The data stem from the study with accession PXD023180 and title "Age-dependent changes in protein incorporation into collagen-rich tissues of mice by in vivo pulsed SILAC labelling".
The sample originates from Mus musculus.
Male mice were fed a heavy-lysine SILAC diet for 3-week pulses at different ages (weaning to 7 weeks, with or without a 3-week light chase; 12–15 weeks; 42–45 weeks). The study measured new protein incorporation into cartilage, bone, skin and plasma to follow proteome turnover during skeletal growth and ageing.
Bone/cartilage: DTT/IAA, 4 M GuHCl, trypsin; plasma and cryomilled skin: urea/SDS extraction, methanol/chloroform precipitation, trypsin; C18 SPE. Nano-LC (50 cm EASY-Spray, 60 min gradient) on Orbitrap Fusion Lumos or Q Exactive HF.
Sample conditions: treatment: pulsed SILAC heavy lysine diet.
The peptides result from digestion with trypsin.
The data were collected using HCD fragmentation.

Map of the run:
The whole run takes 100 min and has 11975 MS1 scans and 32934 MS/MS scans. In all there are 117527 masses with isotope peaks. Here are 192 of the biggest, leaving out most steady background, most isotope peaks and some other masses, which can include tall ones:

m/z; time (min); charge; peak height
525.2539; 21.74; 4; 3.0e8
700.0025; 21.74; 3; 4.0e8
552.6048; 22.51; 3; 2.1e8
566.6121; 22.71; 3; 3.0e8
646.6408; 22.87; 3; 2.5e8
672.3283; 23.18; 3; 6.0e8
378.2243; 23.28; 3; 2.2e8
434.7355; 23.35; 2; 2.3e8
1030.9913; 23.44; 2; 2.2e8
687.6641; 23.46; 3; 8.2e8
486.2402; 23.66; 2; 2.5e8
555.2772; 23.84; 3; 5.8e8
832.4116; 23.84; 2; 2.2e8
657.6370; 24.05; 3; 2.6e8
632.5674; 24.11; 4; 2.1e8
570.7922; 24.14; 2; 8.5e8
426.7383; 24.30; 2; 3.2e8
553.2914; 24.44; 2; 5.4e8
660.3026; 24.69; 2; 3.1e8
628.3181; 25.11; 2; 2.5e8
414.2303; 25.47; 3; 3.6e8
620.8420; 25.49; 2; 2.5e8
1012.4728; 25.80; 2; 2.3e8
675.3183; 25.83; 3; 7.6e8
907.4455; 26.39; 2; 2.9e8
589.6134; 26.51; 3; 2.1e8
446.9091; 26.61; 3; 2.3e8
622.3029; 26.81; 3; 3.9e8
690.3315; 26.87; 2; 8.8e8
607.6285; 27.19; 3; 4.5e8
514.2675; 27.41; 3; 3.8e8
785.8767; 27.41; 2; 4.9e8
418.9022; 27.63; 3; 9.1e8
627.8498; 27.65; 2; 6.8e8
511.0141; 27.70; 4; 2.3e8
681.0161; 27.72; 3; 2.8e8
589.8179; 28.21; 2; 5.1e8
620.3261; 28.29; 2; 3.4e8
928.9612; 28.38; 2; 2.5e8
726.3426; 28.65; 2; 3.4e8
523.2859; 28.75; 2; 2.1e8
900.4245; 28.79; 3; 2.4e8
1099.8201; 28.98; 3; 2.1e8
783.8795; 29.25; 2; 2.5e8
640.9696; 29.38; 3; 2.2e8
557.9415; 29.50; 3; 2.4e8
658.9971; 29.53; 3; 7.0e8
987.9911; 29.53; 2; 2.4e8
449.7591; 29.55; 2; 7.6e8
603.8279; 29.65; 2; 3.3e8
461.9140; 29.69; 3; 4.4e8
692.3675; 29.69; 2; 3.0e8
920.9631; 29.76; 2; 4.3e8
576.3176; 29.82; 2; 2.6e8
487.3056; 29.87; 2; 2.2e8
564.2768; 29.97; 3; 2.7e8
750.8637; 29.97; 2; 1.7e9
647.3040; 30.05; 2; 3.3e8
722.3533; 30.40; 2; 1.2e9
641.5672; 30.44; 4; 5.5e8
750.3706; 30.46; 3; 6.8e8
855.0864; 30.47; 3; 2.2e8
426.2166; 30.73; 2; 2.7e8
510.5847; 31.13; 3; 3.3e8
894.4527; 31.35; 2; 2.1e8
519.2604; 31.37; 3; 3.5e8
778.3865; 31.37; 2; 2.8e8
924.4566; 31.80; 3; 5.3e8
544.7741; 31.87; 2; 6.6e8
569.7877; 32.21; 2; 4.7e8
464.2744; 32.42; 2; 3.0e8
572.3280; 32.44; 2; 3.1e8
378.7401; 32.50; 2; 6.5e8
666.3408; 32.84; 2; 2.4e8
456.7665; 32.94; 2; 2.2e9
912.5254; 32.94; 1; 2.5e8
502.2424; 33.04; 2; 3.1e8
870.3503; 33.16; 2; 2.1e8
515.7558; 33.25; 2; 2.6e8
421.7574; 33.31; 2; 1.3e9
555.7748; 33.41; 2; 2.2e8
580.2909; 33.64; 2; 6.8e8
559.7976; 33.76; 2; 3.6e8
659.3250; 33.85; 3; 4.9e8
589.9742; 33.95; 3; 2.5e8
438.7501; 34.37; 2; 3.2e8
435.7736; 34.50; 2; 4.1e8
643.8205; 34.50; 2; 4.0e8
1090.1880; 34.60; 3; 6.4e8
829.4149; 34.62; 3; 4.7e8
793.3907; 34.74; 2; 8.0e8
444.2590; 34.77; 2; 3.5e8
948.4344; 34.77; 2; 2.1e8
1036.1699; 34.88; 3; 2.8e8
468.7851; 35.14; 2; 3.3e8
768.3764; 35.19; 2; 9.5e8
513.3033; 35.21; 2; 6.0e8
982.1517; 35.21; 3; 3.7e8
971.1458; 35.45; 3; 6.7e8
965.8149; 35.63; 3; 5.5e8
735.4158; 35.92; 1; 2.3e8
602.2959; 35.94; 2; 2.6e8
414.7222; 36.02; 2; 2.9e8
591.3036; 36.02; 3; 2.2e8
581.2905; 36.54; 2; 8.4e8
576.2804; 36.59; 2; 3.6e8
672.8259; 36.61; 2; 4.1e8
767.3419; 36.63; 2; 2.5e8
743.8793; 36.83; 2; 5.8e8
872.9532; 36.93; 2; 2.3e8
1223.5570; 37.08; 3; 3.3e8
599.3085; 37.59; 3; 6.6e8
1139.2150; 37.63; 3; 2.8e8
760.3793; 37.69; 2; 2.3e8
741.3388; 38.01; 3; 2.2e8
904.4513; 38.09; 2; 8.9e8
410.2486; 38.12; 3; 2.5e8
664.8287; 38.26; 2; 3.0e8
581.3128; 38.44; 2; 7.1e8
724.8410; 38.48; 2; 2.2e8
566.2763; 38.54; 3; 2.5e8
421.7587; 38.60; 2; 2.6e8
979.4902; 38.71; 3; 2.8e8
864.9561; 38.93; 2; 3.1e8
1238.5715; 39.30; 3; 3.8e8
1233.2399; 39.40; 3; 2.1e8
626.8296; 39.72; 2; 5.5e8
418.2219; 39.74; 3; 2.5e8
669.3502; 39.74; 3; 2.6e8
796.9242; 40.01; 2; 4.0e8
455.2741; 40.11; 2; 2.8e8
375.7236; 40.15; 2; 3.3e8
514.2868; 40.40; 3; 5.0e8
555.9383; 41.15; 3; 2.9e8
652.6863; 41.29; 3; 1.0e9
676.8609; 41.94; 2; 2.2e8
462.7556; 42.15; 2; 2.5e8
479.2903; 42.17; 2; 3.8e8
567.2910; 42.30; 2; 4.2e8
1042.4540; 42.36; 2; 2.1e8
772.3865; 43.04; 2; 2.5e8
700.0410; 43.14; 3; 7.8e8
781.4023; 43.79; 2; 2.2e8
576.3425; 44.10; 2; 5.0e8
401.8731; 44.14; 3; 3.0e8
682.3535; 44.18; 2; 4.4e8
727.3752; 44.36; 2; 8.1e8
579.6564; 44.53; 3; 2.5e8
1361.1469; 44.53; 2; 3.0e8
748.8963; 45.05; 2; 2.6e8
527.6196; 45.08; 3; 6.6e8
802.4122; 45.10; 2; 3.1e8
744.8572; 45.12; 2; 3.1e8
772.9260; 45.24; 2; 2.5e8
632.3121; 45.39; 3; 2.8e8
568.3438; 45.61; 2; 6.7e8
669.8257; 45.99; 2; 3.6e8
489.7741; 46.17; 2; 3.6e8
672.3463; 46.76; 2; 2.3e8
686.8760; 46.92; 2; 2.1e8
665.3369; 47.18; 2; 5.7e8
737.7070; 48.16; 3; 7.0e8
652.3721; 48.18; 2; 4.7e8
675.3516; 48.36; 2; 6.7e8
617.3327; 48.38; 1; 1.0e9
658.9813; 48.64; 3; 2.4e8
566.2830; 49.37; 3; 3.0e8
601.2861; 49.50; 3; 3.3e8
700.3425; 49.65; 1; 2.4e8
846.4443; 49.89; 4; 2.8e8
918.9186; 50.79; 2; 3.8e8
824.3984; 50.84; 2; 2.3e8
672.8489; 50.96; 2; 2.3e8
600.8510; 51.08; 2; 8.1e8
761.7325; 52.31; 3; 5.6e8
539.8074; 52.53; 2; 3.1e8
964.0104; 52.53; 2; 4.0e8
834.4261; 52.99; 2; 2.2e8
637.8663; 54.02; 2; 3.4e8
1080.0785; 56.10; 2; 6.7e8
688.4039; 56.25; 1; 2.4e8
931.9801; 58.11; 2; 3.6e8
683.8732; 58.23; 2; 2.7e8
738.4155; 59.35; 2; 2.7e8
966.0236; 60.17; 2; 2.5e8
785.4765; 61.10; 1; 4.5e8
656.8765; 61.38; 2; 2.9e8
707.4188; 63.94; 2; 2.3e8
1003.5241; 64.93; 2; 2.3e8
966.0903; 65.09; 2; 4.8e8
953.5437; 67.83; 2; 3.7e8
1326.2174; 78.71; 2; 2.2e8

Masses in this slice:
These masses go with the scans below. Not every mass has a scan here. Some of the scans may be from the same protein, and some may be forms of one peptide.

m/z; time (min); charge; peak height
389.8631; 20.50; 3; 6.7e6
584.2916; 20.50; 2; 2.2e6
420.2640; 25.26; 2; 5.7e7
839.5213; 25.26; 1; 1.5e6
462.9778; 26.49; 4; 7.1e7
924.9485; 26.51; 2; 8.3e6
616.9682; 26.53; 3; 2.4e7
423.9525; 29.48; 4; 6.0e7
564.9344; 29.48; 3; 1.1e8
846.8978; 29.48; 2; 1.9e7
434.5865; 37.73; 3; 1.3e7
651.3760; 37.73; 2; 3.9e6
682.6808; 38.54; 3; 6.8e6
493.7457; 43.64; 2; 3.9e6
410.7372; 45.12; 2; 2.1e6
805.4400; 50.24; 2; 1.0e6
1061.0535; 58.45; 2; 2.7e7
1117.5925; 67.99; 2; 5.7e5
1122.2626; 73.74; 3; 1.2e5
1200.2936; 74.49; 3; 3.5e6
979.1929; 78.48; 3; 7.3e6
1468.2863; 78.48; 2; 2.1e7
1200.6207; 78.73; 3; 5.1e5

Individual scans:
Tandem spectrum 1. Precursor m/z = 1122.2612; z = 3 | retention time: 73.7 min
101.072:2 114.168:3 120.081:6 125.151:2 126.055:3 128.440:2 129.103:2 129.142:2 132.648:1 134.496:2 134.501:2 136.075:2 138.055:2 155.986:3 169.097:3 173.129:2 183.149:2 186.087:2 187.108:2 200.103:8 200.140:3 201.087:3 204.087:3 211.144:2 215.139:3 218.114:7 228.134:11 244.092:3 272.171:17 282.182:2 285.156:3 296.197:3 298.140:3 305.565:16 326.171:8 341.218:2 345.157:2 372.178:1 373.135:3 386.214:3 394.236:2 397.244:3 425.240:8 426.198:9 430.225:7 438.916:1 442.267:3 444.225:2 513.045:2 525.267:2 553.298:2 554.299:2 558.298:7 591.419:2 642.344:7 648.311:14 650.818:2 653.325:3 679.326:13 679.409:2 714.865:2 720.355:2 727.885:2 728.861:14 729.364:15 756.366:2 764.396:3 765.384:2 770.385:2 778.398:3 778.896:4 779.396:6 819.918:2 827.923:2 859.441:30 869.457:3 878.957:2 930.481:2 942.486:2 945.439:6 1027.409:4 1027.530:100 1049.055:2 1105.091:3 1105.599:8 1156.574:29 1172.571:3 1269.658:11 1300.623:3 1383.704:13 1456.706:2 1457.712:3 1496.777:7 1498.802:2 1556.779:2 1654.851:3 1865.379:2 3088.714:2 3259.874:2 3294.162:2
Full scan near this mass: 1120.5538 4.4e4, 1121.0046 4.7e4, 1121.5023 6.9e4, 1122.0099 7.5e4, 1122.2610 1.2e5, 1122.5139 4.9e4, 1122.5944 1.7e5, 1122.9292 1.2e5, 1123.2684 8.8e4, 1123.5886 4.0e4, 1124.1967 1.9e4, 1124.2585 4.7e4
Assignments: [(1027.530, "y10"), (859.441, "y8"), (1156.574, "y11"), (272.171, "y2"), (729.364, "b14²⁺+i"), (648.311, "b6"), (728.861, "b14²⁺"), (1383.704, "y13"), (679.326, "b13²⁺"), (228.134, "int. QV"), (1269.658, "y12"), (426.198, "int. PAEQ"), (1105.599, "b21²⁺+i"), (558.298, "y5"), (1496.777, "y14"), (430.225, "y8²⁺"), (945.439, "b9"), (779.396, "b15²⁺+2i"), (120.081, "immonium F"), (778.896, "b15²⁺+i"), (1300.623, "b12"), (285.156, "int. VQG"), (442.267, "int. TLLN"), (1105.091, "b21²⁺"), (215.139, "int. TL"), (778.398, "b15²⁺"), (169.097, "int. AP"), (869.457, "b17-H2O²⁺"), (298.140, "int. PAE"), (386.214, "y3"), (201.087, "int. AE"), (200.140, "int. QV-CO"), (1457.712, "b14+i"), (1654.851, "b16"), (1172.571, "b11"), (653.325, "int. PAEQVQ"), (650.818, "b12²⁺"), (827.923, "b16²⁺"), (341.218, "int. LLN"), (1456.706, "b14"), (930.481, "y9"), (525.267, "int. PAEQV"), (720.355, "b14-NH3²⁺"), (101.072, "immonium Q"), (186.087, "int. QG")]
Top hit: GTDRFAPAEQVQGVVVTLLNLEPAPGFTANPR (near certain, 99%)

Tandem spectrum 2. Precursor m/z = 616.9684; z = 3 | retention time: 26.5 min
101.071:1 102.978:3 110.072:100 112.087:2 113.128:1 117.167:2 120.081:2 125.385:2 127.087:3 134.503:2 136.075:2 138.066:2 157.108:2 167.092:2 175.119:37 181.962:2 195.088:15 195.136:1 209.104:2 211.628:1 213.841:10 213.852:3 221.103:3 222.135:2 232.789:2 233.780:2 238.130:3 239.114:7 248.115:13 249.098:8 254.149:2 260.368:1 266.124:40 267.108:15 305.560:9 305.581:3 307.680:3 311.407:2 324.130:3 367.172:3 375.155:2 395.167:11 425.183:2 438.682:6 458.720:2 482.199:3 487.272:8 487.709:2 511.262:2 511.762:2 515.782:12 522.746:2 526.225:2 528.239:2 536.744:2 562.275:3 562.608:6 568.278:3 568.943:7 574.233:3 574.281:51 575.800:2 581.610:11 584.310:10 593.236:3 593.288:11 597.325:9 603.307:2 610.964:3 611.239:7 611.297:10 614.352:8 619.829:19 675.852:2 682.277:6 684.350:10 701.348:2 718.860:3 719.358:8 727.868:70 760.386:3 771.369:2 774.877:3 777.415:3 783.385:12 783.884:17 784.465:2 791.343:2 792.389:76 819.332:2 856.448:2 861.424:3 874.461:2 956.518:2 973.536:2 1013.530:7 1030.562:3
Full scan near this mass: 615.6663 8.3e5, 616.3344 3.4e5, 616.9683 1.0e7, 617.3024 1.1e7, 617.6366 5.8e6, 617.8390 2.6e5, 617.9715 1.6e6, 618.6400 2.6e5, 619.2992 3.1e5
Assignments: [(110.072, "immonium H"), (792.389, "y13²⁺"), (727.868, "y12²⁺"), (574.281, "y14³⁺"), (266.124, "b3"), (175.119, "y1"), (619.829, "y10²⁺"), (783.884, "y13-H2O²⁺+i"), (267.108, "int. HE"), (195.088, "int. GH"), (248.115, "b3-H2O"), (515.782, "y8²⁺"), (783.385, "y13-H2O²⁺"), (395.167, "b4"), (593.288, "y15³⁺"), (584.310, "y9²⁺"), (684.350, "y11²⁺"), (611.297, "prec-NH3³⁺"), (597.325, "y4-NH3"), (487.272, "y7²⁺"), (614.352, "y4"), (719.358, "y12-NH3²⁺"), (249.098, "int. HE-H2O"), (239.114, "int. HE-CO"), (1013.530, "y8-NH3"), (611.239, "b6"), (438.682, "b9²⁺"), (682.277, "b7"), (593.236, "b6-H2O"), (307.680, "y4²⁺"), (1030.562, "y8"), (367.172, "a4"), (718.860, "y12-H2O²⁺"), (610.964, "prec-H2O³⁺"), (482.199, "b5"), (324.130, "int. GHE"), (238.130, "a3"), (760.386, "y5-NH3"), (777.415, "y5"), (167.092, "int. GH-CO"), (956.518, "y7-NH3"), (603.307, "int. YPWR"), (536.744, "b11²⁺"), (112.087, "immonium R-NH3"), (575.800, "y9-NH3²⁺"), (157.108, "y1-H2O"), (819.332, "b8"), (791.343, "a8"), (209.104, "int. AH"), (136.075, "immonium Y"), (973.536, "y7"), (254.149, "int. GPV"), (101.071, "a2")]
Top hit: AGHESEAHGPVYPWRR (near certain, 99%)

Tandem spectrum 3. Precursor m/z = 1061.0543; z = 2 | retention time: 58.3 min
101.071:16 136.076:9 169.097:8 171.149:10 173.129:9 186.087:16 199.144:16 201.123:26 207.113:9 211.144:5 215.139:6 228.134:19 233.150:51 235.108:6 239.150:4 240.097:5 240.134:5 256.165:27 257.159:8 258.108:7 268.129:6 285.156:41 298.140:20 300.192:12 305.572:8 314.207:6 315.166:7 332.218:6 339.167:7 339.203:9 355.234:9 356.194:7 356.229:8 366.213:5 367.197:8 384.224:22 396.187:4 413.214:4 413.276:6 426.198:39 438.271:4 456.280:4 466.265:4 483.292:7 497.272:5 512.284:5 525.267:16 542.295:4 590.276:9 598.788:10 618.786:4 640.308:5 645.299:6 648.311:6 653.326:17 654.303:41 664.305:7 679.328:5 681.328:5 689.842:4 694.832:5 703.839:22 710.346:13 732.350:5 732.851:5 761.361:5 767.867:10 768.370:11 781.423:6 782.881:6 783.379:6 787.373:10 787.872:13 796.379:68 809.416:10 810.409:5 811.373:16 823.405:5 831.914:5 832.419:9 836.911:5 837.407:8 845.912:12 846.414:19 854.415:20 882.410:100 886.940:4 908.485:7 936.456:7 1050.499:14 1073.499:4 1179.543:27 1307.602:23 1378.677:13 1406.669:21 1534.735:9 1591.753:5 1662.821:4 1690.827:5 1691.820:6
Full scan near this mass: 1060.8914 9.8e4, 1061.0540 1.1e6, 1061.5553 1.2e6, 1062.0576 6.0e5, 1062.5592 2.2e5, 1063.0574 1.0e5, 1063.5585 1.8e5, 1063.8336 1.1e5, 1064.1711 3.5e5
Assignments: [(882.410, "b8"), (796.379, "b15²⁺"), (233.150, "y2"), (285.156, "int. VQG"), (654.303, "b12²⁺"), (426.198, "int. PAEQ"), (1179.543, "b11"), (256.165, "int. GVV"), (201.123, "int. VT"), (1307.602, "b12"), (384.224, "int. VQGV"), (703.839, "b13²⁺"), (1406.669, "b13"), (298.140, "int. PAE"), (854.415, "a8"), (846.414, "b16²⁺+i"), (228.134, "int. QV"), (653.326, "int. PAEQVQ"), (525.267, "int. PAEQV"), (199.144, "int. VV"), (101.071, "immonium Q"), (186.087, "int. QG"), (811.373, "b7"), (1050.499, "b10"), (1378.677, "a13"), (787.872, "b15-NH3²⁺"), (300.192, "int. VVT"), (845.912, "b16²⁺"), (768.370, "b14²⁺+i"), (787.373, "b15-H2O²⁺"), (171.149, "int. VV-CO"), (767.867, "b14²⁺"), (355.234, "int. GVVV"), (207.113, "a2"), (1534.735, "b14"), (173.129, "int. VT-CO"), (136.076, "immonium Y"), (590.276, "b11²⁺"), (169.097, "int. AP"), (837.407, "b16-NH3²⁺"), (664.305, "b6"), (356.194, "int. QVQ"), (258.108, "int. EQ"), (413.276, "y4-H2O"), (332.218, "y3"), (783.379, "a7"), (235.108, "b2"), (215.139, "y2-H2O"), (314.207, "y3-H2O"), (645.299, "b12-H2O²⁺"), (1691.820, "b16+i"), (240.134, "int. APA"), (836.911, "b16-H2O²⁺"), (1690.827, "b16"), (240.097, "int. EQ-H2O"), (694.832, "b13-H2O²⁺"), (1591.753, "b15"), (886.940, "b17-NH3²⁺"), (1662.821, "a16"), (413.214, "int. QVQG")]
Top hit: AYGTDRFAPAEQVQGVVVTL (near certain, 99%)

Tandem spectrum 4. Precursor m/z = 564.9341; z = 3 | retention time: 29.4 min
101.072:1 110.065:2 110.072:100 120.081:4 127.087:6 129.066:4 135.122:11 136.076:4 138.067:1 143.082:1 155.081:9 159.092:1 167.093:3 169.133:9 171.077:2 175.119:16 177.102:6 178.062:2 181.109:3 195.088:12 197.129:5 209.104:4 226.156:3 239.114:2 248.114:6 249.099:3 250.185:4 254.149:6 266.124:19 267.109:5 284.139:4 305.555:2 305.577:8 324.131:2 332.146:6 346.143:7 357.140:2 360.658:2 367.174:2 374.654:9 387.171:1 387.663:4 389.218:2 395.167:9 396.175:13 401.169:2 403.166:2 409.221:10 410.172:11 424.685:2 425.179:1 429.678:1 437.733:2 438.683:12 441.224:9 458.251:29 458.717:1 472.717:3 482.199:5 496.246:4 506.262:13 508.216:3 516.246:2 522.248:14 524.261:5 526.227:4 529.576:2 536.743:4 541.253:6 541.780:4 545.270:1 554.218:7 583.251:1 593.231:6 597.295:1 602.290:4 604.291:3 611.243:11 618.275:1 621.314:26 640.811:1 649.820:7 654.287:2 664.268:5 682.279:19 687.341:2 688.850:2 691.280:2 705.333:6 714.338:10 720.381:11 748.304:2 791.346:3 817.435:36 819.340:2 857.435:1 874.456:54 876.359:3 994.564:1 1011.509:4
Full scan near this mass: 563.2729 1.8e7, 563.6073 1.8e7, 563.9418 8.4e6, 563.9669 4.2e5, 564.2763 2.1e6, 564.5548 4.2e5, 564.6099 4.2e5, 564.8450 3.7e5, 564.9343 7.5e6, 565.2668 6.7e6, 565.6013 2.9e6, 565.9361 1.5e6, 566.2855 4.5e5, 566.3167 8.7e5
Compared with scan 2, the neutral mass is about 156.10 Da lighter. Recurring here: scan 2's b4, b5, b6, b7, b8, b9²⁺, b11²⁺ and y1. Shifted by that mass, divided by the ion's charge: that scan's y4 to 458.251 (y3 here), y5 to 621.314 (y4 here), y7 to 817.435 (y6 here), y7²⁺ to 409.221 (y6²⁺ here), y8 to 874.456 (y7 here).
Assignments: [(110.072, "immonium H"), (874.456, "y7"), (817.435, "y6"), (458.251, "y3"), (621.314, "y4"), (266.124, "b3"), (682.279, "b7"), (175.119, "y1"), (522.248, "y13³⁺"), (506.262, "y8²⁺"), (438.683, "b9²⁺"), (195.088, "int. GH"), (720.381, "y5"), (611.243, "b6"), (410.172, "b8²⁺"), (714.338, "y12²⁺"), (409.221, "y6²⁺"), (441.224, "y3-NH3"), (395.167, "b4"), (169.133, "int. PV-CO"), (155.081, "int. GP"), (649.820, "y11²⁺"), (541.253, "y14³⁺"), (248.114, "b3-H2O"), (705.333, "y12-H2O²⁺"), (254.149, "int. GPV"), (593.231, "b6-H2O"), (127.087, "int. GP-CO"), (197.129, "int. PV"), (267.109, "int. HE"), (664.268, "b7-H2O"), (482.199, "b5"), (209.104, "int. AH"), (284.139, "int. PW"), (541.780, "y9²⁺"), (1011.509, "y8"), (536.743, "b11²⁺"), (136.076, "immonium Y"), (129.066, "b2"), (604.291, "y4-NH3"), (876.359, "b9"), (791.346, "a8"), (167.093, "int. GH-CO"), (249.099, "int. HE-H2O"), (181.109, "int. AH-CO"), (324.131, "int. GHE"), (654.287, "a7"), (437.733, "y7²⁺"), (401.169, "b8-H2O²⁺"), (239.114, "int. HE-CO"), (819.340, "b8"), (367.174, "a4"), (101.072, "a2"), (429.678, "b9-H2O²⁺"), (583.251, "a6"), (425.179, "int. SEAH"), (159.092, "immonium W"), (857.435, "y7-NH3"), (640.811, "y11-H2O²⁺"), (597.295, "y10-H2O²⁺"), (618.275, "b12²⁺")]
Top hit: AGHESEAHGPVYPWR (near certain, 99%)

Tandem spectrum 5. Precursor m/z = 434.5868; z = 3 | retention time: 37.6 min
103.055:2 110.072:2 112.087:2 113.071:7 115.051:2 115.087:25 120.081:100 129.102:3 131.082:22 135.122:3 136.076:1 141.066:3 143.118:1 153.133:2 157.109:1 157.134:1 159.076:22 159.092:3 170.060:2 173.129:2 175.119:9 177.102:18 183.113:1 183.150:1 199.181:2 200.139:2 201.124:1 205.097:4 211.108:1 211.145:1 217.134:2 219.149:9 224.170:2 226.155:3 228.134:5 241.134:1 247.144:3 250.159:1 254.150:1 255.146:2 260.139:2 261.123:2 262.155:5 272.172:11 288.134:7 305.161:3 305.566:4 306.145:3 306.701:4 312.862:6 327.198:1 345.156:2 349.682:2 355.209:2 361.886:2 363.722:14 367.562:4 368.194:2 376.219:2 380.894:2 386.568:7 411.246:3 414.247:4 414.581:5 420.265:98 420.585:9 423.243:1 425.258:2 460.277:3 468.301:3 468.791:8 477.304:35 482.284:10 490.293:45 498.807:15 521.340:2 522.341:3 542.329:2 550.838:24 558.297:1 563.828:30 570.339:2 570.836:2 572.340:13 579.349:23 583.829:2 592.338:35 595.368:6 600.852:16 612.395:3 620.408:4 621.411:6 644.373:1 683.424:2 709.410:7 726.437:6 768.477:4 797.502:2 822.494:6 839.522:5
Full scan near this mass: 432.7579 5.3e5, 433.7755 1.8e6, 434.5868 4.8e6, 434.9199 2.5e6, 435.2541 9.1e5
Assignments: [(120.081, "immonium F"), (420.265, "y7²⁺"), (490.293, "y8-NH3²⁺"), (592.338, "y10-NH3²⁺"), (563.828, "y9-NH3²⁺"), (131.082, "a2"), (159.076, "b2"), (177.102, "int. GF-CO"), (600.852, "y10²⁺"), (498.807, "y8²⁺"), (363.722, "y6²⁺"), (572.340, "y9²⁺"), (272.172, "y2"), (482.284, "y4-NH3"), (175.119, "y1"), (709.410, "y6-NH3"), (288.134, "b3-H2O"), (822.494, "y7-NH3"), (726.437, "y6"), (595.368, "y5-NH3"), (228.134, "int. LN"), (839.522, "y7"), (205.097, "int. GF"), (306.701, "y5²⁺"), (306.145, "b3"), (612.395, "y5"), (411.246, "y3-NH3"), (305.161, "int. FR[Deamidated]"), (141.066, "b2-H2O"), (200.139, "int. LN-CO"), (112.087, "immonium R-NH3"), (355.209, "y6-NH3²⁺"), (255.146, "y2-NH3"), (250.159, "y4²⁺"), (157.109, "y1-H2O")]
Top hit: TGFR[Deamidated]LNLARPR (very likely, 90%)

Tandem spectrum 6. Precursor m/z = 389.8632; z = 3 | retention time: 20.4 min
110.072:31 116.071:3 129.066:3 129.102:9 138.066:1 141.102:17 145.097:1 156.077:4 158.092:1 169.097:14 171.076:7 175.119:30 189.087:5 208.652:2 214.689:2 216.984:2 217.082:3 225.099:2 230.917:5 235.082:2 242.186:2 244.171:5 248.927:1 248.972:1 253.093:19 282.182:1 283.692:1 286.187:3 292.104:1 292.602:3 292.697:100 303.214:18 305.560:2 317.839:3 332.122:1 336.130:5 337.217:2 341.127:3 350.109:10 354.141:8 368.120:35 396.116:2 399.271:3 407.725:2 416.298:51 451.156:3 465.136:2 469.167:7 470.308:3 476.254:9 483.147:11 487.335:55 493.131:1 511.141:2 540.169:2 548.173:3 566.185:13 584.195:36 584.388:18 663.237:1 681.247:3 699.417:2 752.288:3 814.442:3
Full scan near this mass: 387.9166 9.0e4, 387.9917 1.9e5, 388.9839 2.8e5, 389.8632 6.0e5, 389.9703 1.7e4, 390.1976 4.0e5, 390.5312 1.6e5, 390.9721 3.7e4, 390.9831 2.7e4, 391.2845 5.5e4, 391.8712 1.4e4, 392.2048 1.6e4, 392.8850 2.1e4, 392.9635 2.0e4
Assignments: [(292.697, "y5²⁺"), (487.335, "y4"), (416.298, "y3"), (584.195, "b5"), (368.120, "int. DHD"), (110.072, "immonium H"), (175.119, "y1"), (253.093, "int. DH"), (584.388, "y5"), (303.214, "y2"), (141.102, "int. PA-CO"), (169.097, "int. PA"), (566.185, "b5-H2O"), (483.147, "int. DHDD"), (476.254, "y8²⁺"), (354.141, "b3"), (469.167, "b4"), (244.171, "y4²⁺"), (189.087, "a2"), (336.130, "b3-H2O"), (451.156, "b4-H2O"), (292.602, "b5²⁺"), (341.127, "b6²⁺"), (814.442, "y7"), (681.247, "b6"), (399.271, "y3-NH3"), (286.187, "y2-NH3"), (317.839, "y8³⁺"), (217.082, "b2"), (470.308, "y4-NH3"), (752.288, "b7"), (225.099, "int. DH-CO"), (208.652, "y3²⁺"), (242.186, "int. LK"), (699.417, "y6"), (407.725, "y7²⁺"), (158.092, "y1-NH3"), (282.182, "int. PAL"), (663.237, "b6-H2O"), (332.122, "b6-H2O²⁺")]
Top hit: TDHDDPALKR (near certain, 99%)

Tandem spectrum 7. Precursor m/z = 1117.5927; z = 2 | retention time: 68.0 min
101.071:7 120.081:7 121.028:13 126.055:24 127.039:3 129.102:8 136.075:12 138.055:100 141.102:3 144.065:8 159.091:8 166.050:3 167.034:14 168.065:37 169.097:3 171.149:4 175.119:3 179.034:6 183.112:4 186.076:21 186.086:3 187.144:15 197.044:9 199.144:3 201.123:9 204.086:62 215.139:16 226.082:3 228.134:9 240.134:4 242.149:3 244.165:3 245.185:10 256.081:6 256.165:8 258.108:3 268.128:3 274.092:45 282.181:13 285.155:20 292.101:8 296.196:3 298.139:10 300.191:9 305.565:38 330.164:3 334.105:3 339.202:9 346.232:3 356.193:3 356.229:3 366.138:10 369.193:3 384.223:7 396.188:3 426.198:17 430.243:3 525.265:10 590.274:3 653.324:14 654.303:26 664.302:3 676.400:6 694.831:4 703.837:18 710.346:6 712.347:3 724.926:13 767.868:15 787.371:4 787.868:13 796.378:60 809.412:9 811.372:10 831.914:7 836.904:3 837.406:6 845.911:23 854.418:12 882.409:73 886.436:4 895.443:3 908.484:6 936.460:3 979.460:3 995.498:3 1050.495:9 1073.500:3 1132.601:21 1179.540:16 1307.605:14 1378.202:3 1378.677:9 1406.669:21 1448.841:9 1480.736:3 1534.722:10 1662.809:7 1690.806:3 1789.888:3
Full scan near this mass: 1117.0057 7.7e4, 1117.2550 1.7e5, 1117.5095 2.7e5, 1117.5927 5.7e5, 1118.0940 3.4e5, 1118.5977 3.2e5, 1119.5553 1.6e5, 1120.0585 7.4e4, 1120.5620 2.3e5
Relative to scan 3, the neutral mass is about 113.08 Da heavier. The peaks in common include that scan's b12²⁺, b13, b13²⁺, b14, b14²⁺, b15²⁺, b16 and b16²⁺. Moved by the same mass: that scan's y2 to 346.232 (y3 here).
Assignments: [(882.409, "b8"), (796.378, "b15²⁺"), (654.303, "b12²⁺"), (845.911, "b16²⁺"), (1406.669, "b13"), (285.155, "int. VQG"), (703.837, "b13²⁺"), (426.198, "int. PAEQ"), (1179.540, "b11"), (767.868, "b14²⁺"), (1307.605, "b12"), (653.324, "int. PAEQVQ"), (282.181, "int. VVT-H2O"), (787.868, "b15-NH3²⁺"), (136.075, "immonium Y"), (854.418, "a8"), (245.185, "y2"), (811.372, "b7"), (525.265, "int. PAEQV"), (298.139, "int. PAE"), (1534.722, "b14"), (300.191, "int. VVT"), (1050.495, "b10"), (1378.677, "a13"), (256.165, "int. GVV"), (1662.809, "a16"), (101.071, "immonium Q"), (384.223, "int. VQGV"), (120.081, "immonium F"), (837.406, "b16-NH3²⁺"), (240.134, "int. APA"), (694.831, "b13-H2O²⁺"), (886.436, "b17-H2O²⁺"), (787.371, "b15-H2O²⁺"), (895.443, "b17²⁺"), (346.232, "y3"), (995.498, "b19²⁺"), (1789.888, "b17"), (590.274, "b11²⁺"), (356.193, "int. QVQ"), (664.302, "b6"), (979.460, "b9"), (1690.806, "b16"), (836.904, "b16-H2O²⁺"), (936.460, "b18-NH3²⁺")]
Top hit: AYGTDRFAPAEQVQGVVVTLL (near certain, 99%)

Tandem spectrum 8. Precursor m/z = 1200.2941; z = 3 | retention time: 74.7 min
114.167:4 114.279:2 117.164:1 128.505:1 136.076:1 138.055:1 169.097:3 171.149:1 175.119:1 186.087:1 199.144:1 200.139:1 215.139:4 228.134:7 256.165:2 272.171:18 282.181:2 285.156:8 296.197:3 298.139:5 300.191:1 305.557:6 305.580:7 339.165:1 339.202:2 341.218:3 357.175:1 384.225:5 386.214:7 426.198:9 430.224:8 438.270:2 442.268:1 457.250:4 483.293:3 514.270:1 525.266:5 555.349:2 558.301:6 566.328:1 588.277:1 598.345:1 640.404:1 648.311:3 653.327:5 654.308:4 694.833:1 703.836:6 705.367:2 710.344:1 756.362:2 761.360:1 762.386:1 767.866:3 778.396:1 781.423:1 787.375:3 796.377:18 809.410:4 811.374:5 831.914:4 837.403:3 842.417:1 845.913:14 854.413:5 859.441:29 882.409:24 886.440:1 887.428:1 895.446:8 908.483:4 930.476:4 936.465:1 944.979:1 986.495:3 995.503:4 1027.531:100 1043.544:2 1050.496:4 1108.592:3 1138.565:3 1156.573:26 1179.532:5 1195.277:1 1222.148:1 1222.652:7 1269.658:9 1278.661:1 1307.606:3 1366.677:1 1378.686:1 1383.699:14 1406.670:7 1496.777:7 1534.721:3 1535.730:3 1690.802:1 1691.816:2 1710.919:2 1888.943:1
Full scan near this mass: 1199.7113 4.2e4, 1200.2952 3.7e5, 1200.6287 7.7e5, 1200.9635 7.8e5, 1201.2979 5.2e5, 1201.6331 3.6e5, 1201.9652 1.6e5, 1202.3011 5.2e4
Compared with scan 1, this peptide measures about 234.10 Da heavier. Shared peaks include scan 1's y8, y8²⁺, y9, y10, y11, y12, y13 and y14. Shifted by that mass, divided by the ion's charge: that scan's b6 to 882.409 (b8 here), b9 to 1179.532 (b11 here), b11 to 1406.670 (b13 here), b12 to 1534.721 (b14 here), b12²⁺ to 767.866 (b14²⁺ here).
Assignments: [(1027.531, "y10"), (859.441, "y8"), (1156.573, "y11"), (882.409, "b8"), (272.171, "y2"), (796.377, "b15²⁺"), (1383.699, "y13"), (845.913, "b16²⁺"), (1269.658, "y12"), (426.198, "int. PAEQ"), (430.224, "y8²⁺"), (285.156, "int. VQG"), (895.446, "b17²⁺"), (228.134, "int. QV"), (1406.670, "b13"), (1496.777, "y14"), (386.214, "y3"), (558.301, "y5"), (703.836, "b13²⁺"), (1179.532, "b11"), (298.139, "int. PAE"), (653.327, "int. PAEQVQ"), (854.413, "a8"), (384.225, "int. VQGV"), (811.374, "b7"), (525.266, "int. PAEQV"), (215.139, "int. TL"), (995.503, "b19²⁺"), (457.250, "y4"), (654.308, "b12²⁺"), (1050.496, "b10"), (930.476, "y9"), (341.218, "int. LLN"), (1307.606, "b12"), (986.495, "b19-H2O²⁺"), (1138.565, "y11-H2O"), (1108.592, "b21²⁺"), (1535.730, "b14+i"), (169.097, "int. AP"), (837.403, "b16-NH3²⁺"), (1534.721, "b14"), (767.866, "b14²⁺"), (787.375, "b15-H2O²⁺"), (1710.919, "y16"), (256.165, "int. GVV"), (282.181, "int. VVT-H2O"), (1691.816, "b16+i"), (705.367, "y6"), (1043.544, "b20-NH3²⁺"), (842.417, "y8-NH3"), (1690.802, "b16"), (694.833, "b13-H2O²⁺"), (199.144, "int. VV"), (762.386, "y7"), (200.139, "int. QV-CO"), (357.175, "int. EQV"), (186.087, "int. QG"), (136.076, "immonium Y"), (1366.677, "y13-NH3"), (442.268, "int. TLLN"), (1888.943, "b18"), (300.191, "int. VVT"), (514.270, "y10²⁺"), (1222.148, "b23²⁺"), (175.119, "y1"), (936.465, "b18-NH3²⁺"), (588.277, "int. PGFTAN"), (339.165, "int. EQV-H2O"), (886.440, "b17-H2O²⁺"), (171.149, "int. VV-CO"), (944.979, "b18²⁺")]
Top hit: AYGTDRFAPAEQVQGVVVTLLNLEPAPGFTANPR (near certain, 99%)

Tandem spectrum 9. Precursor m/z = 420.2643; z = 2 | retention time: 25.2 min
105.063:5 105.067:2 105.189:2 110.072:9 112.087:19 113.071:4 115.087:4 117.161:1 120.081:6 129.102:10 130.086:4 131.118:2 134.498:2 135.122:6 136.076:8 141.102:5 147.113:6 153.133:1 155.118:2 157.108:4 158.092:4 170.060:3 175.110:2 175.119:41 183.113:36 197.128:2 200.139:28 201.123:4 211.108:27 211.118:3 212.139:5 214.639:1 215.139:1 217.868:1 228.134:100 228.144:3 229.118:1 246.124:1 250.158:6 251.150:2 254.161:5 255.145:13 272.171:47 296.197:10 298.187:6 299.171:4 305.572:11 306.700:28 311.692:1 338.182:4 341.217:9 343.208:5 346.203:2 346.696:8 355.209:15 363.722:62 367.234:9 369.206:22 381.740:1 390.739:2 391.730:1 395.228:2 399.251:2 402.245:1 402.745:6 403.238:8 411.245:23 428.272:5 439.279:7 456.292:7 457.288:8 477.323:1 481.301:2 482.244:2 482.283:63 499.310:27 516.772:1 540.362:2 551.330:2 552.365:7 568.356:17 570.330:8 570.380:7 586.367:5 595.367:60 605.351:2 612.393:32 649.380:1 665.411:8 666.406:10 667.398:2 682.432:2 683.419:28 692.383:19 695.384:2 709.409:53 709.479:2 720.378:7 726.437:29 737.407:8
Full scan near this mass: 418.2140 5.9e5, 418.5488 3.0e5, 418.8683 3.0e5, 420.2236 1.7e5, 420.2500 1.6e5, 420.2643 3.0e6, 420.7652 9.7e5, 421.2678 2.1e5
Compared with scan 5, this peptide measures about 462.22 Da lighter. Shared peaks include scan 5's y1, y2, y4²⁺, y5, y5²⁺, y6 and y6²⁺.
Assignments: [(228.134, "b2"), (482.283, "y4-NH3"), (363.722, "y6²⁺"), (595.367, "y5-NH3"), (709.409, "y6-NH3"), (272.171, "y2"), (175.119, "y1"), (612.393, "y5"), (726.437, "y6"), (306.700, "y5²⁺"), (200.139, "a2"), (499.310, "y4"), (211.108, "b2-NH3"), (411.245, "y3-NH3"), (112.087, "immonium R-NH3"), (568.356, "b5"), (355.209, "y6-NH3²⁺"), (255.145, "y2-NH3"), (341.217, "b3"), (665.411, "b6"), (298.187, "y5-NH3²⁺"), (250.158, "y4²⁺"), (254.161, "y2-H2O"), (428.272, "y3"), (299.171, "int. NLA"), (157.108, "y1-H2O"), (158.092, "y1-NH3"), (228.144, "int. AR"), (540.362, "a5"), (551.330, "b5-NH3"), (395.228, "b4-NH3"), (481.301, "y4-H2O")]
Top hit: LNLARPR (near certain, 99%)

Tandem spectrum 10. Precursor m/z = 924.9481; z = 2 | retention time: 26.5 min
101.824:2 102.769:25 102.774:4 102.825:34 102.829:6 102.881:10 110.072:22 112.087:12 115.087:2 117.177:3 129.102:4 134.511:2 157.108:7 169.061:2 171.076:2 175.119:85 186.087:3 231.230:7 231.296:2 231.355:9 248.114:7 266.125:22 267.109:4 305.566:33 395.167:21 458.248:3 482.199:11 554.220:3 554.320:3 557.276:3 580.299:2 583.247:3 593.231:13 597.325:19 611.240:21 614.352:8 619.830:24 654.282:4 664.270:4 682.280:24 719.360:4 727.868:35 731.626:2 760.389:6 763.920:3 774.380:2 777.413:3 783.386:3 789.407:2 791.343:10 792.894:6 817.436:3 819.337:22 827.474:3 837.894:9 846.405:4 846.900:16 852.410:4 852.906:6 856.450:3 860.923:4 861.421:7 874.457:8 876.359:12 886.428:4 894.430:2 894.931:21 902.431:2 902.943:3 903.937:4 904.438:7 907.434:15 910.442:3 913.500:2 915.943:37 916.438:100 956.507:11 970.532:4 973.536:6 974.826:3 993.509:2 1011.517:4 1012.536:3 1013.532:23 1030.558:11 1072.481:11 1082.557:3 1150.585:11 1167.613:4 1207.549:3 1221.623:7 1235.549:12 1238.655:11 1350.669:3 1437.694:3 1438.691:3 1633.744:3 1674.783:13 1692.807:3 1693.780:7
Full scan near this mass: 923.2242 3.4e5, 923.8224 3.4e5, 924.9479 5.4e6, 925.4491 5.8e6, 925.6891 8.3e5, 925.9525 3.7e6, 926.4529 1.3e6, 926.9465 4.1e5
The same neutral mass as scan 2, in a different charge state and at about the same time. Shared peaks include that scan's b8, y1, y4, y5, y7, y8, y10²⁺ and y12²⁺.
Assignments: [(916.438, "prec-NH3²⁺"), (175.119, "y1"), (915.943, "prec-H2O²⁺"), (727.868, "y12²⁺"), (682.280, "b7"), (619.830, "y10²⁺"), (1013.532, "y8-NH3"), (266.125, "b3"), (110.072, "immonium H"), (819.337, "b8"), (395.167, "b4"), (611.240, "b6"), (597.325, "y4-NH3"), (593.231, "b6-H2O"), (1674.783, "b15"), (1235.549, "b12"), (876.359, "b9"), (112.087, "immonium R-NH3"), (1030.558, "y8"), (1150.585, "y9-NH3"), (956.507, "y7-NH3"), (1238.655, "y10"), (1072.481, "b11"), (482.199, "b5"), (791.343, "a8"), (837.894, "b15²⁺"), (614.352, "y4"), (157.108, "y1-H2O"), (861.421, "y14²⁺+i"), (1221.623, "y10-NH3"), (248.114, "b3-H2O"), (973.536, "y7"), (760.389, "y5-NH3"), (852.906, "y14-NH3²⁺+i"), (1167.613, "y9"), (664.270, "b7-H2O"), (852.410, "y14-NH3²⁺"), (860.923, "y14²⁺"), (719.360, "y12-NH3²⁺"), (267.109, "int. HE"), (654.282, "a7"), (783.386, "y13-H2O²⁺"), (1350.669, "y11-NH3"), (1438.691, "y12-NH3+i"), (1437.694, "y12-NH3"), (1207.549, "a12"), (583.247, "a6"), (777.413, "y5")]
Top hit: AGHESEAHGPVYPWRR (near certain, 99%)

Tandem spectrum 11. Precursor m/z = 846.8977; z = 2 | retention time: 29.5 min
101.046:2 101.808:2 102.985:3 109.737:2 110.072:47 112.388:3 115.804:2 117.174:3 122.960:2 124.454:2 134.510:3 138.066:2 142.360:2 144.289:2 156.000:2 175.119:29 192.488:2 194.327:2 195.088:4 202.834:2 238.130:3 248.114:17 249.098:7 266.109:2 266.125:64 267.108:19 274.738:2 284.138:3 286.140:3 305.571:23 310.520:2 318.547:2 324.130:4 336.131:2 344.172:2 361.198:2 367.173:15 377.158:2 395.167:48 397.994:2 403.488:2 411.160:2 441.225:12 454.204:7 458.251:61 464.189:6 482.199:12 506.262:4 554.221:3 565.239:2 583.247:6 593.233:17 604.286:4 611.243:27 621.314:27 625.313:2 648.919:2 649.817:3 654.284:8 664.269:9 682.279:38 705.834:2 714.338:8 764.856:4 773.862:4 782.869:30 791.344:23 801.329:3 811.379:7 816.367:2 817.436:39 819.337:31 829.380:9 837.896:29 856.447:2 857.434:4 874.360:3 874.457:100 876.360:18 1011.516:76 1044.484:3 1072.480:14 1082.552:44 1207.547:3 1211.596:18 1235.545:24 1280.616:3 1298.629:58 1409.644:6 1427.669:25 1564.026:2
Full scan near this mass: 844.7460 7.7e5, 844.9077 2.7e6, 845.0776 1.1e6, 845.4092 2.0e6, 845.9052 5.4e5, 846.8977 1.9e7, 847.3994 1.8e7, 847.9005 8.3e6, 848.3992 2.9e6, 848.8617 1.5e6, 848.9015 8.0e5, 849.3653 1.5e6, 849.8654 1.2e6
The same neutral mass as scan 4, at another charge and at about the same time. Shared peaks include that scan's y3, y4, y6, y7, y8, y8²⁺, y11²⁺ and y12²⁺.
Assignments: [(874.457, "y7"), (1011.516, "y8"), (266.125, "b3"), (458.251, "y3"), (1298.629, "y11"), (395.167, "b4"), (110.072, "immonium H"), (1082.552, "y9"), (817.436, "y6"), (682.279, "b7"), (819.337, "b8"), (782.869, "y13²⁺"), (175.119, "y1"), (837.896, "prec-H2O²⁺"), (621.314, "y4"), (611.243, "b6"), (1427.669, "y12"), (1235.545, "b12"), (791.344, "a8"), (267.108, "int. HE"), (876.360, "b9"), (1211.596, "y10"), (248.114, "b3-H2O"), (593.233, "b6-H2O"), (367.173, "a4"), (1072.480, "b11"), (441.225, "y3-NH3"), (482.199, "b5"), (664.269, "b7-H2O"), (714.338, "y12²⁺"), (654.284, "a7"), (249.098, "int. HE-H2O"), (811.379, "y14²⁺"), (454.204, "a5"), (464.189, "b5-H2O"), (583.247, "a6"), (857.434, "y7-NH3"), (506.262, "y8²⁺"), (324.130, "int. GHE"), (604.286, "y4-NH3"), (195.088, "int. GH"), (773.862, "y13-H2O²⁺"), (1280.616, "y11-H2O"), (238.130, "a3"), (1044.484, "a11"), (1207.547, "a12"), (649.817, "y11²⁺"), (284.138, "int. PW"), (801.329, "b8-H2O"), (361.198, "y2"), (377.158, "b4-H2O"), (344.172, "y2-NH3"), (411.160, "int. GHES")]
Top hit: AGHESEAHGPVYPWR (near certain, 99%)

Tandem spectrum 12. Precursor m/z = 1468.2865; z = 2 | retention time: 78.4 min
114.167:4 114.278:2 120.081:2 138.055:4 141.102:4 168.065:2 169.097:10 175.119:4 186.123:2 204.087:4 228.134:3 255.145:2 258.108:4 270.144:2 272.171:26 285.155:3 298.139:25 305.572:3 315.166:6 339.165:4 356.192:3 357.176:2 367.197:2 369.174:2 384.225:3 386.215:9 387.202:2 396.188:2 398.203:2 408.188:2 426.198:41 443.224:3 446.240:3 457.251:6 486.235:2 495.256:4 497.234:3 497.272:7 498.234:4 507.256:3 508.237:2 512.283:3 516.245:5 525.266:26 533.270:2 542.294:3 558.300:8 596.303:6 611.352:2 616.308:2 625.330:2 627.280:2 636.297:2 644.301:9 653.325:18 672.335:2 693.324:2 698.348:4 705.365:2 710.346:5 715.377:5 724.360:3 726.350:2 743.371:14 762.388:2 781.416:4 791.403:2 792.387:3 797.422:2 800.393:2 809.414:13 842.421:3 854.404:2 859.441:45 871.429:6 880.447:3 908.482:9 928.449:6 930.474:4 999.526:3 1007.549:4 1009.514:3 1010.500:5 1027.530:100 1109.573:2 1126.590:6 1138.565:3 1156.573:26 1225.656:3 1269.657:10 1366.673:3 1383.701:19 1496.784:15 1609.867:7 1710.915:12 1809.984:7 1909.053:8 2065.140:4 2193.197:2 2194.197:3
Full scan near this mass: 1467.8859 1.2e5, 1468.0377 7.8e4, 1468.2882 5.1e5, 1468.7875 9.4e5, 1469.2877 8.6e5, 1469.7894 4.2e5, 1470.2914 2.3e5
Relative to scan 1, the neutral mass is about 429.20 Da lighter. Shared peaks include that scan's y3, y5, y8, y9, y11, y12, y13 and y14. Moved by the same mass: scan 1's b9 to 516.245 (b5 here), b11 to 743.371 (b7 here), b12 to 871.429 (b8 here), b16 to 1225.656 (b12 here).
Assignments: [(859.441, "y8"), (426.198, "int. PAEQ"), (272.171, "y2"), (525.266, "int. PAEQV"), (1156.573, "y11"), (298.139, "int. PAE"), (1383.701, "y13"), (653.325, "int. PAEQVQ"), (1496.784, "y14"), (743.371, "b7"), (1710.915, "y16"), (1269.657, "y12"), (169.097, "int. AP"), (386.215, "y3"), (644.301, "b6"), (558.300, "y5"), (1909.053, "b18"), (1809.984, "y17"), (1609.867, "y15"), (1126.590, "b11"), (871.429, "b8"), (457.251, "y4"), (928.449, "b9"), (516.245, "b5"), (1010.500, "b10-NH3"), (715.377, "a7"), (930.474, "y9"), (175.119, "y1"), (498.234, "b5-H2O"), (339.165, "int. EQV-H2O"), (2065.140, "y20"), (258.108, "int. EQ"), (141.102, "int. AP-CO"), (228.134, "int. QV"), (2194.197, "y21+i"), (285.155, "int. VQG"), (1225.656, "b12"), (1009.514, "b10-H2O"), (842.421, "y8-NH3"), (356.192, "int. QVQ"), (1138.565, "y11-H2O"), (1366.673, "y13-NH3"), (384.225, "int. VQGV"), (369.174, "int. APAE"), (762.388, "y7"), (854.404, "b8-NH3"), (705.365, "y6"), (387.202, "b4"), (616.308, "a6"), (255.145, "y2-NH3"), (120.081, "immonium F"), (357.176, "int. EQV"), (627.280, "b6-NH3"), (2193.197, "y21"), (726.350, "b7-NH3")]
Top hit: FAPAEQVQGVVVTLLNLEPAPGFTANPR (near certain, 99%)

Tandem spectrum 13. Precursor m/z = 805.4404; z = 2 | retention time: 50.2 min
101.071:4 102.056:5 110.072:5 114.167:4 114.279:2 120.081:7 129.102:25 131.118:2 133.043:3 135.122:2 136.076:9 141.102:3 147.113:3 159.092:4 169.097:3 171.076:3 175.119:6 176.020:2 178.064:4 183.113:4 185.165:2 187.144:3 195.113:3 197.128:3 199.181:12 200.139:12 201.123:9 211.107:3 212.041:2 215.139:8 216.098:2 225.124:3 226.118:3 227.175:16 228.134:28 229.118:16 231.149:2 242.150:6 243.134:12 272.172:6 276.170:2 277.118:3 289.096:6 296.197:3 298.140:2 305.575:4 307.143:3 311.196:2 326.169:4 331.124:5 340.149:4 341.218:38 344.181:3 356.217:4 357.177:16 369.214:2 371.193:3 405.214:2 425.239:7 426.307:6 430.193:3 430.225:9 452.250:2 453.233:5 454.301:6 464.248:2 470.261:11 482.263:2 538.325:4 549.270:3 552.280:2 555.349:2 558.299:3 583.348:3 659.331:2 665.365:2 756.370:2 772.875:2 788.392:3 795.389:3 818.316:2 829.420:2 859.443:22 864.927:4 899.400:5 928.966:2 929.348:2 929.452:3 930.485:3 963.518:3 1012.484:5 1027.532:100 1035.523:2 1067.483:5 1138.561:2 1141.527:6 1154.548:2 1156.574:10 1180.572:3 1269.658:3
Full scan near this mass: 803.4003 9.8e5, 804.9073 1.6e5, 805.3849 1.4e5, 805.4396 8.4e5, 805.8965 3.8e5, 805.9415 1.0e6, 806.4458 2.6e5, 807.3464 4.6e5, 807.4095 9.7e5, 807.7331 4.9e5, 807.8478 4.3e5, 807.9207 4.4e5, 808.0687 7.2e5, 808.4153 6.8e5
Against scan 12, this peptide measures about 1325.69 Da lighter. The peaks in common include that scan's y1, y2, y5, y8, y9, y11 and y12. Moved by the same mass: scan 12's b18 to 583.348 (b5 here).
Assignments: [(1027.532, "y10"), (341.218, "b3"), (859.443, "y8"), (227.175, "b2"), (357.177, "int. NLE"), (199.181, "a2"), (470.261, "int. LNLE"), (1156.574, "y11"), (430.225, "y8²⁺"), (120.081, "immonium F"), (426.307, "a4"), (272.172, "y2"), (454.301, "b4"), (175.119, "y1"), (102.056, "immonium E"), (583.348, "b5"), (558.299, "y5"), (930.485, "y9"), (1269.658, "y12"), (226.118, "int. APG"), (555.349, "a5"), (1138.561, "y11-H2O"), (298.140, "int. EPA")]
Top hit: LLNLEPAPGFTANPR (near certain, 99%)

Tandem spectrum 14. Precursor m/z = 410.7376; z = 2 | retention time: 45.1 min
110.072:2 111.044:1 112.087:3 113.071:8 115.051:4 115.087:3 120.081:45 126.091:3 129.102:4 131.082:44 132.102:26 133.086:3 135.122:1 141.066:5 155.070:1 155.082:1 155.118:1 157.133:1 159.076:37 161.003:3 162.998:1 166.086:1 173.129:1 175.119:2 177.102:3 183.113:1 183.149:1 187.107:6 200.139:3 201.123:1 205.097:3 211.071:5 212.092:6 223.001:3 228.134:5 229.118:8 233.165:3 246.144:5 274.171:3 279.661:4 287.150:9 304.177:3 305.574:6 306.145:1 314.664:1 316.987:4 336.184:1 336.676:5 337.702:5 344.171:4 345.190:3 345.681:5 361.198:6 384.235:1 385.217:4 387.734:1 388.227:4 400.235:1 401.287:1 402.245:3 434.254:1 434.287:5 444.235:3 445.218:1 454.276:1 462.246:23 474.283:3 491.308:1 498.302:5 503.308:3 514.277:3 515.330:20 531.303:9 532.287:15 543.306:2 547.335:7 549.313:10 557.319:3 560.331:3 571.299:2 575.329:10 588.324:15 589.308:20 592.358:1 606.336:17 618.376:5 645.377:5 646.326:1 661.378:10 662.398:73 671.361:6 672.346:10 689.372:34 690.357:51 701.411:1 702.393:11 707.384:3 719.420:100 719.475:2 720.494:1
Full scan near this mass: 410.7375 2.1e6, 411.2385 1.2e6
Assignments: [(719.420, "y6"), (662.398, "y5"), (120.081, "immonium F"), (131.082, "a2"), (159.076, "b2"), (689.372, "b6"), (132.102, "y1"), (462.246, "b4"), (515.330, "y4"), (702.393, "y6-NH3"), (661.378, "a6"), (575.329, "b5"), (672.346, "b6-NH3"), (531.303, "int. FRLN"), (229.118, "y2-NH3"), (547.335, "a5"), (671.361, "b6-H2O"), (361.198, "int. GFR"), (246.144, "y2"), (228.134, "y2-H2O"), (498.302, "y4-NH3"), (645.377, "y5-NH3"), (336.676, "b6-NH3²⁺"), (141.066, "b2-H2O"), (177.102, "int. GF-CO"), (444.235, "b4-H2O"), (205.097, "int. GF"), (304.177, "int. FR"), (345.190, "b6²⁺"), (557.319, "b5-H2O"), (474.283, "int. GFRL"), (112.087, "immonium R-NH3"), (434.254, "a4"), (336.184, "b6-H2O²⁺"), (384.235, "int. RLN"), (445.218, "b4-NH3"), (306.145, "b3")]
Top hit: TGFRLNL (near certain, 99%)

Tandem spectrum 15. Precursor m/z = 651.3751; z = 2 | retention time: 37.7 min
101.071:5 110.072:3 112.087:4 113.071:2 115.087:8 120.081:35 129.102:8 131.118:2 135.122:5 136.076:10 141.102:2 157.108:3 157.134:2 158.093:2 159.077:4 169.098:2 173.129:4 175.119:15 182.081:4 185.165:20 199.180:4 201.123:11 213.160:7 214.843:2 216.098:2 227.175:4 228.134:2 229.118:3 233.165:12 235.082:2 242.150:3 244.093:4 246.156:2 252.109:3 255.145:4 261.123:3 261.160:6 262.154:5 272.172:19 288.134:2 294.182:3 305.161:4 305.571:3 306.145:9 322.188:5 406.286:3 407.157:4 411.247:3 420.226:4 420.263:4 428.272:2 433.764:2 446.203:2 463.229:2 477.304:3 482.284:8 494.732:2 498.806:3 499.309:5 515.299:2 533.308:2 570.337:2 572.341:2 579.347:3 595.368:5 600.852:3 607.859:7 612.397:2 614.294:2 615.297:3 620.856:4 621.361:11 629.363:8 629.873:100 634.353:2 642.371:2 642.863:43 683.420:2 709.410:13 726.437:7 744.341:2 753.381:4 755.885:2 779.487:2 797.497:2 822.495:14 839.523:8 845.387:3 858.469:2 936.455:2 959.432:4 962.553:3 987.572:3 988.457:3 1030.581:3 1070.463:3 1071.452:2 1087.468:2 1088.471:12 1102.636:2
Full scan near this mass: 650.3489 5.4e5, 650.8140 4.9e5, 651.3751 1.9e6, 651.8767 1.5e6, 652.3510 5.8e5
The same neutral mass as scan 5, at another charge and at about the same time. Shared peaks include that scan's y2, y5, y6, y7, y7²⁺, y8²⁺, y9²⁺ and y10²⁺.
Assignments: [(642.863, "prec-NH3²⁺"), (120.081, "immonium F"), (272.172, "y2"), (175.119, "y1"), (822.495, "y7-NH3"), (709.410, "y6-NH3"), (306.145, "b3"), (482.284, "y4-NH3"), (839.523, "y7"), (726.437, "y6"), (499.309, "y4"), (595.368, "y5-NH3"), (159.077, "b2"), (420.263, "y7²⁺"), (255.145, "y2-NH3"), (112.087, "immonium R-NH3"), (600.852, "y10²⁺"), (1030.581, "b9"), (411.247, "y3-NH3"), (157.108, "y1-H2O"), (498.806, "y8²⁺"), (572.341, "y9²⁺"), (446.203, "b4-NH3"), (612.397, "y5"), (428.272, "y3"), (642.371, "prec-H2O²⁺"), (158.093, "y1-NH3"), (288.134, "b3-H2O"), (463.229, "b4")]
Top hit: TGFR[Deamidated]LNLARPR (very likely, 90%)

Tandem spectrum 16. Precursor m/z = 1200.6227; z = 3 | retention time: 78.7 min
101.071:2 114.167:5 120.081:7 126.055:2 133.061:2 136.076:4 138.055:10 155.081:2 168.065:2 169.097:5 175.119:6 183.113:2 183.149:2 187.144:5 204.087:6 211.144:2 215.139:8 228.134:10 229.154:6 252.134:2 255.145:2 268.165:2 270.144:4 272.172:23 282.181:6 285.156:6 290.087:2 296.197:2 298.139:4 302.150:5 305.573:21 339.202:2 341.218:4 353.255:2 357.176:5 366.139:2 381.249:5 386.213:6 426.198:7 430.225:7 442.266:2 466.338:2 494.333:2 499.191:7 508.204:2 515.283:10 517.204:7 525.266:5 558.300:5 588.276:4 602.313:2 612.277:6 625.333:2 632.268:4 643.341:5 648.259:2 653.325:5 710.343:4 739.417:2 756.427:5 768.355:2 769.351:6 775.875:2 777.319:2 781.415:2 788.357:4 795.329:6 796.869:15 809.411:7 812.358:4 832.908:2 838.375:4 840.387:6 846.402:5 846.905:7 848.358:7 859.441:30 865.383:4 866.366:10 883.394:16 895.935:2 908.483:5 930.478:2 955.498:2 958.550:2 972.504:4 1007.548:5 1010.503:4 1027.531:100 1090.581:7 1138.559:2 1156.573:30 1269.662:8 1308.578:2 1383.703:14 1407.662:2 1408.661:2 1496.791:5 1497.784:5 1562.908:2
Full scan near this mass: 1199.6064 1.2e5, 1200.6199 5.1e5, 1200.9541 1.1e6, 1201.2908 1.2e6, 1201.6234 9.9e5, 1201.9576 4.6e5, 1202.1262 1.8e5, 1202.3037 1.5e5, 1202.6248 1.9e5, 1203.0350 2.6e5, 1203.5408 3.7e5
Compared with scan 8, the neutral mass is about 0.99 Da heavier. Recurring here: scan 8's y8, y8²⁺, y9, y10, y11, y12, y13 and y14. Moved by the same mass, divided by the ion's charge: that scan's b7 to 812.358, b8 to 883.394, b12 to 1308.578, b13 to 1407.662, b14²⁺ to 768.355.
Assignments: [(1027.531, "y10"), (859.441, "y8"), (1156.573, "y11"), (272.172, "y2"), (883.394, "b8"), (796.869, "b15²⁺"), (1383.703, "y13"), (228.134, "int. QV"), (866.366, "b8-NH3"), (1269.662, "y12"), (215.139, "int. TL"), (120.081, "immonium F"), (430.225, "y8²⁺"), (846.905, "b16²⁺+i"), (426.198, "int. PAEQ"), (175.119, "y1"), (386.213, "y3"), (285.156, "int. VQG"), (795.329, "b7-NH3"), (558.300, "y5"), (653.325, "int. PAEQVQ"), (1497.784, "y14+i"), (1496.791, "y14"), (169.097, "int. AP"), (357.176, "int. EQV"), (525.266, "int. PAEQV"), (187.144, "int. TL-CO"), (302.150, "int. PGF"), (846.402, "b16²⁺"), (588.276, "int. PGFTAN"), (136.076, "immonium Y"), (298.139, "int. PAE"), (812.358, "b7"), (788.357, "b15-NH3²⁺"), (1010.503, "y10-NH3"), (341.218, "int. LLN"), (865.383, "b8-H2O"), (895.935, "b17²⁺"), (1408.661, "b13+i"), (255.145, "y2-NH3"), (1407.662, "b13"), (648.259, "b6-NH3"), (101.071, "immonium Q"), (1308.578, "b12"), (768.355, "b14²⁺"), (442.266, "int. TLLN"), (930.478, "y9"), (508.204, "b5"), (155.081, "int. PG"), (1138.559, "y11-H2O")]
Top hit: AYGTDR[Deamidated]FAPAEQVQGVVVTLLNLEPAPGFTANPR (very likely, 90%)

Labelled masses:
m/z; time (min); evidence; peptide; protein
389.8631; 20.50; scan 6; TDHDDPALKR; Cilp2
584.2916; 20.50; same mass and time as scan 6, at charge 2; TDHDDPALKR; Cilp2
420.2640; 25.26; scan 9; LNLARPR; Cilp2
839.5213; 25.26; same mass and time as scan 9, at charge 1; LNLARPR; Cilp2
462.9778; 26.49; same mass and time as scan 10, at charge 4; AGHESEAHGPVYPWRR; Cilp2
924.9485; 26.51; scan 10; AGHESEAHGPVYPWRR; Cilp2
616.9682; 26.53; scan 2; AGHESEAHGPVYPWRR; Cilp2
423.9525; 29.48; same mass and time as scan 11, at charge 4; AGHESEAHGPVYPWR; Cilp2
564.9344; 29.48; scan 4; AGHESEAHGPVYPWR; Cilp2
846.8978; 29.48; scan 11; AGHESEAHGPVYPWR; Cilp2
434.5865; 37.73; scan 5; TGFR[Deamidated]LNLARPR; Cilp2
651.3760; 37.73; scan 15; TGFR[Deamidated]LNLARPR; Cilp2
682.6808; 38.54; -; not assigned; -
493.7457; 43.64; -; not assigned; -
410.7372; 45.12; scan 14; TGFRLNL; Cilp2
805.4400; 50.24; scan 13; LLNLEPAPGFTANPR; Cilp2
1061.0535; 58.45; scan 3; AYGTDRFAPAEQVQGVVVTL; Cilp2
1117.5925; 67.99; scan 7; AYGTDRFAPAEQVQGVVVTLL; Cilp2
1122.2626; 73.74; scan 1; GTDRFAPAEQVQGVVVTLLNLEPAPGFTANPR; Cilp2
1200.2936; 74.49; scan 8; AYGTDRFAPAEQVQGVVVTLLNLEPAPGFTANPR; Cilp2
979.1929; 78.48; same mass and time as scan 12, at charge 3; FAPAEQVQGVVVTLLNLEPAPGFTANPR; Cilp2
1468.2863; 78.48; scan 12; FAPAEQVQGVVVTLLNLEPAPGFTANPR; Cilp2
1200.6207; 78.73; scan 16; AYGTDR[Deamidated]FAPAEQVQGVVVTLLNLEPAPGFTANPR; Cilp2

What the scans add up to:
- Scans 1, 2, 3, 4, 5, 6, 7, 8, 9, 10, 11, 12, 13, 14, 15 and 16: 12 peptides of Cartilage intermediate layer protein 2 (Cilp2, D3Z7H8). These scans cover residues 749-782 and 853-889 of its 1162 residues.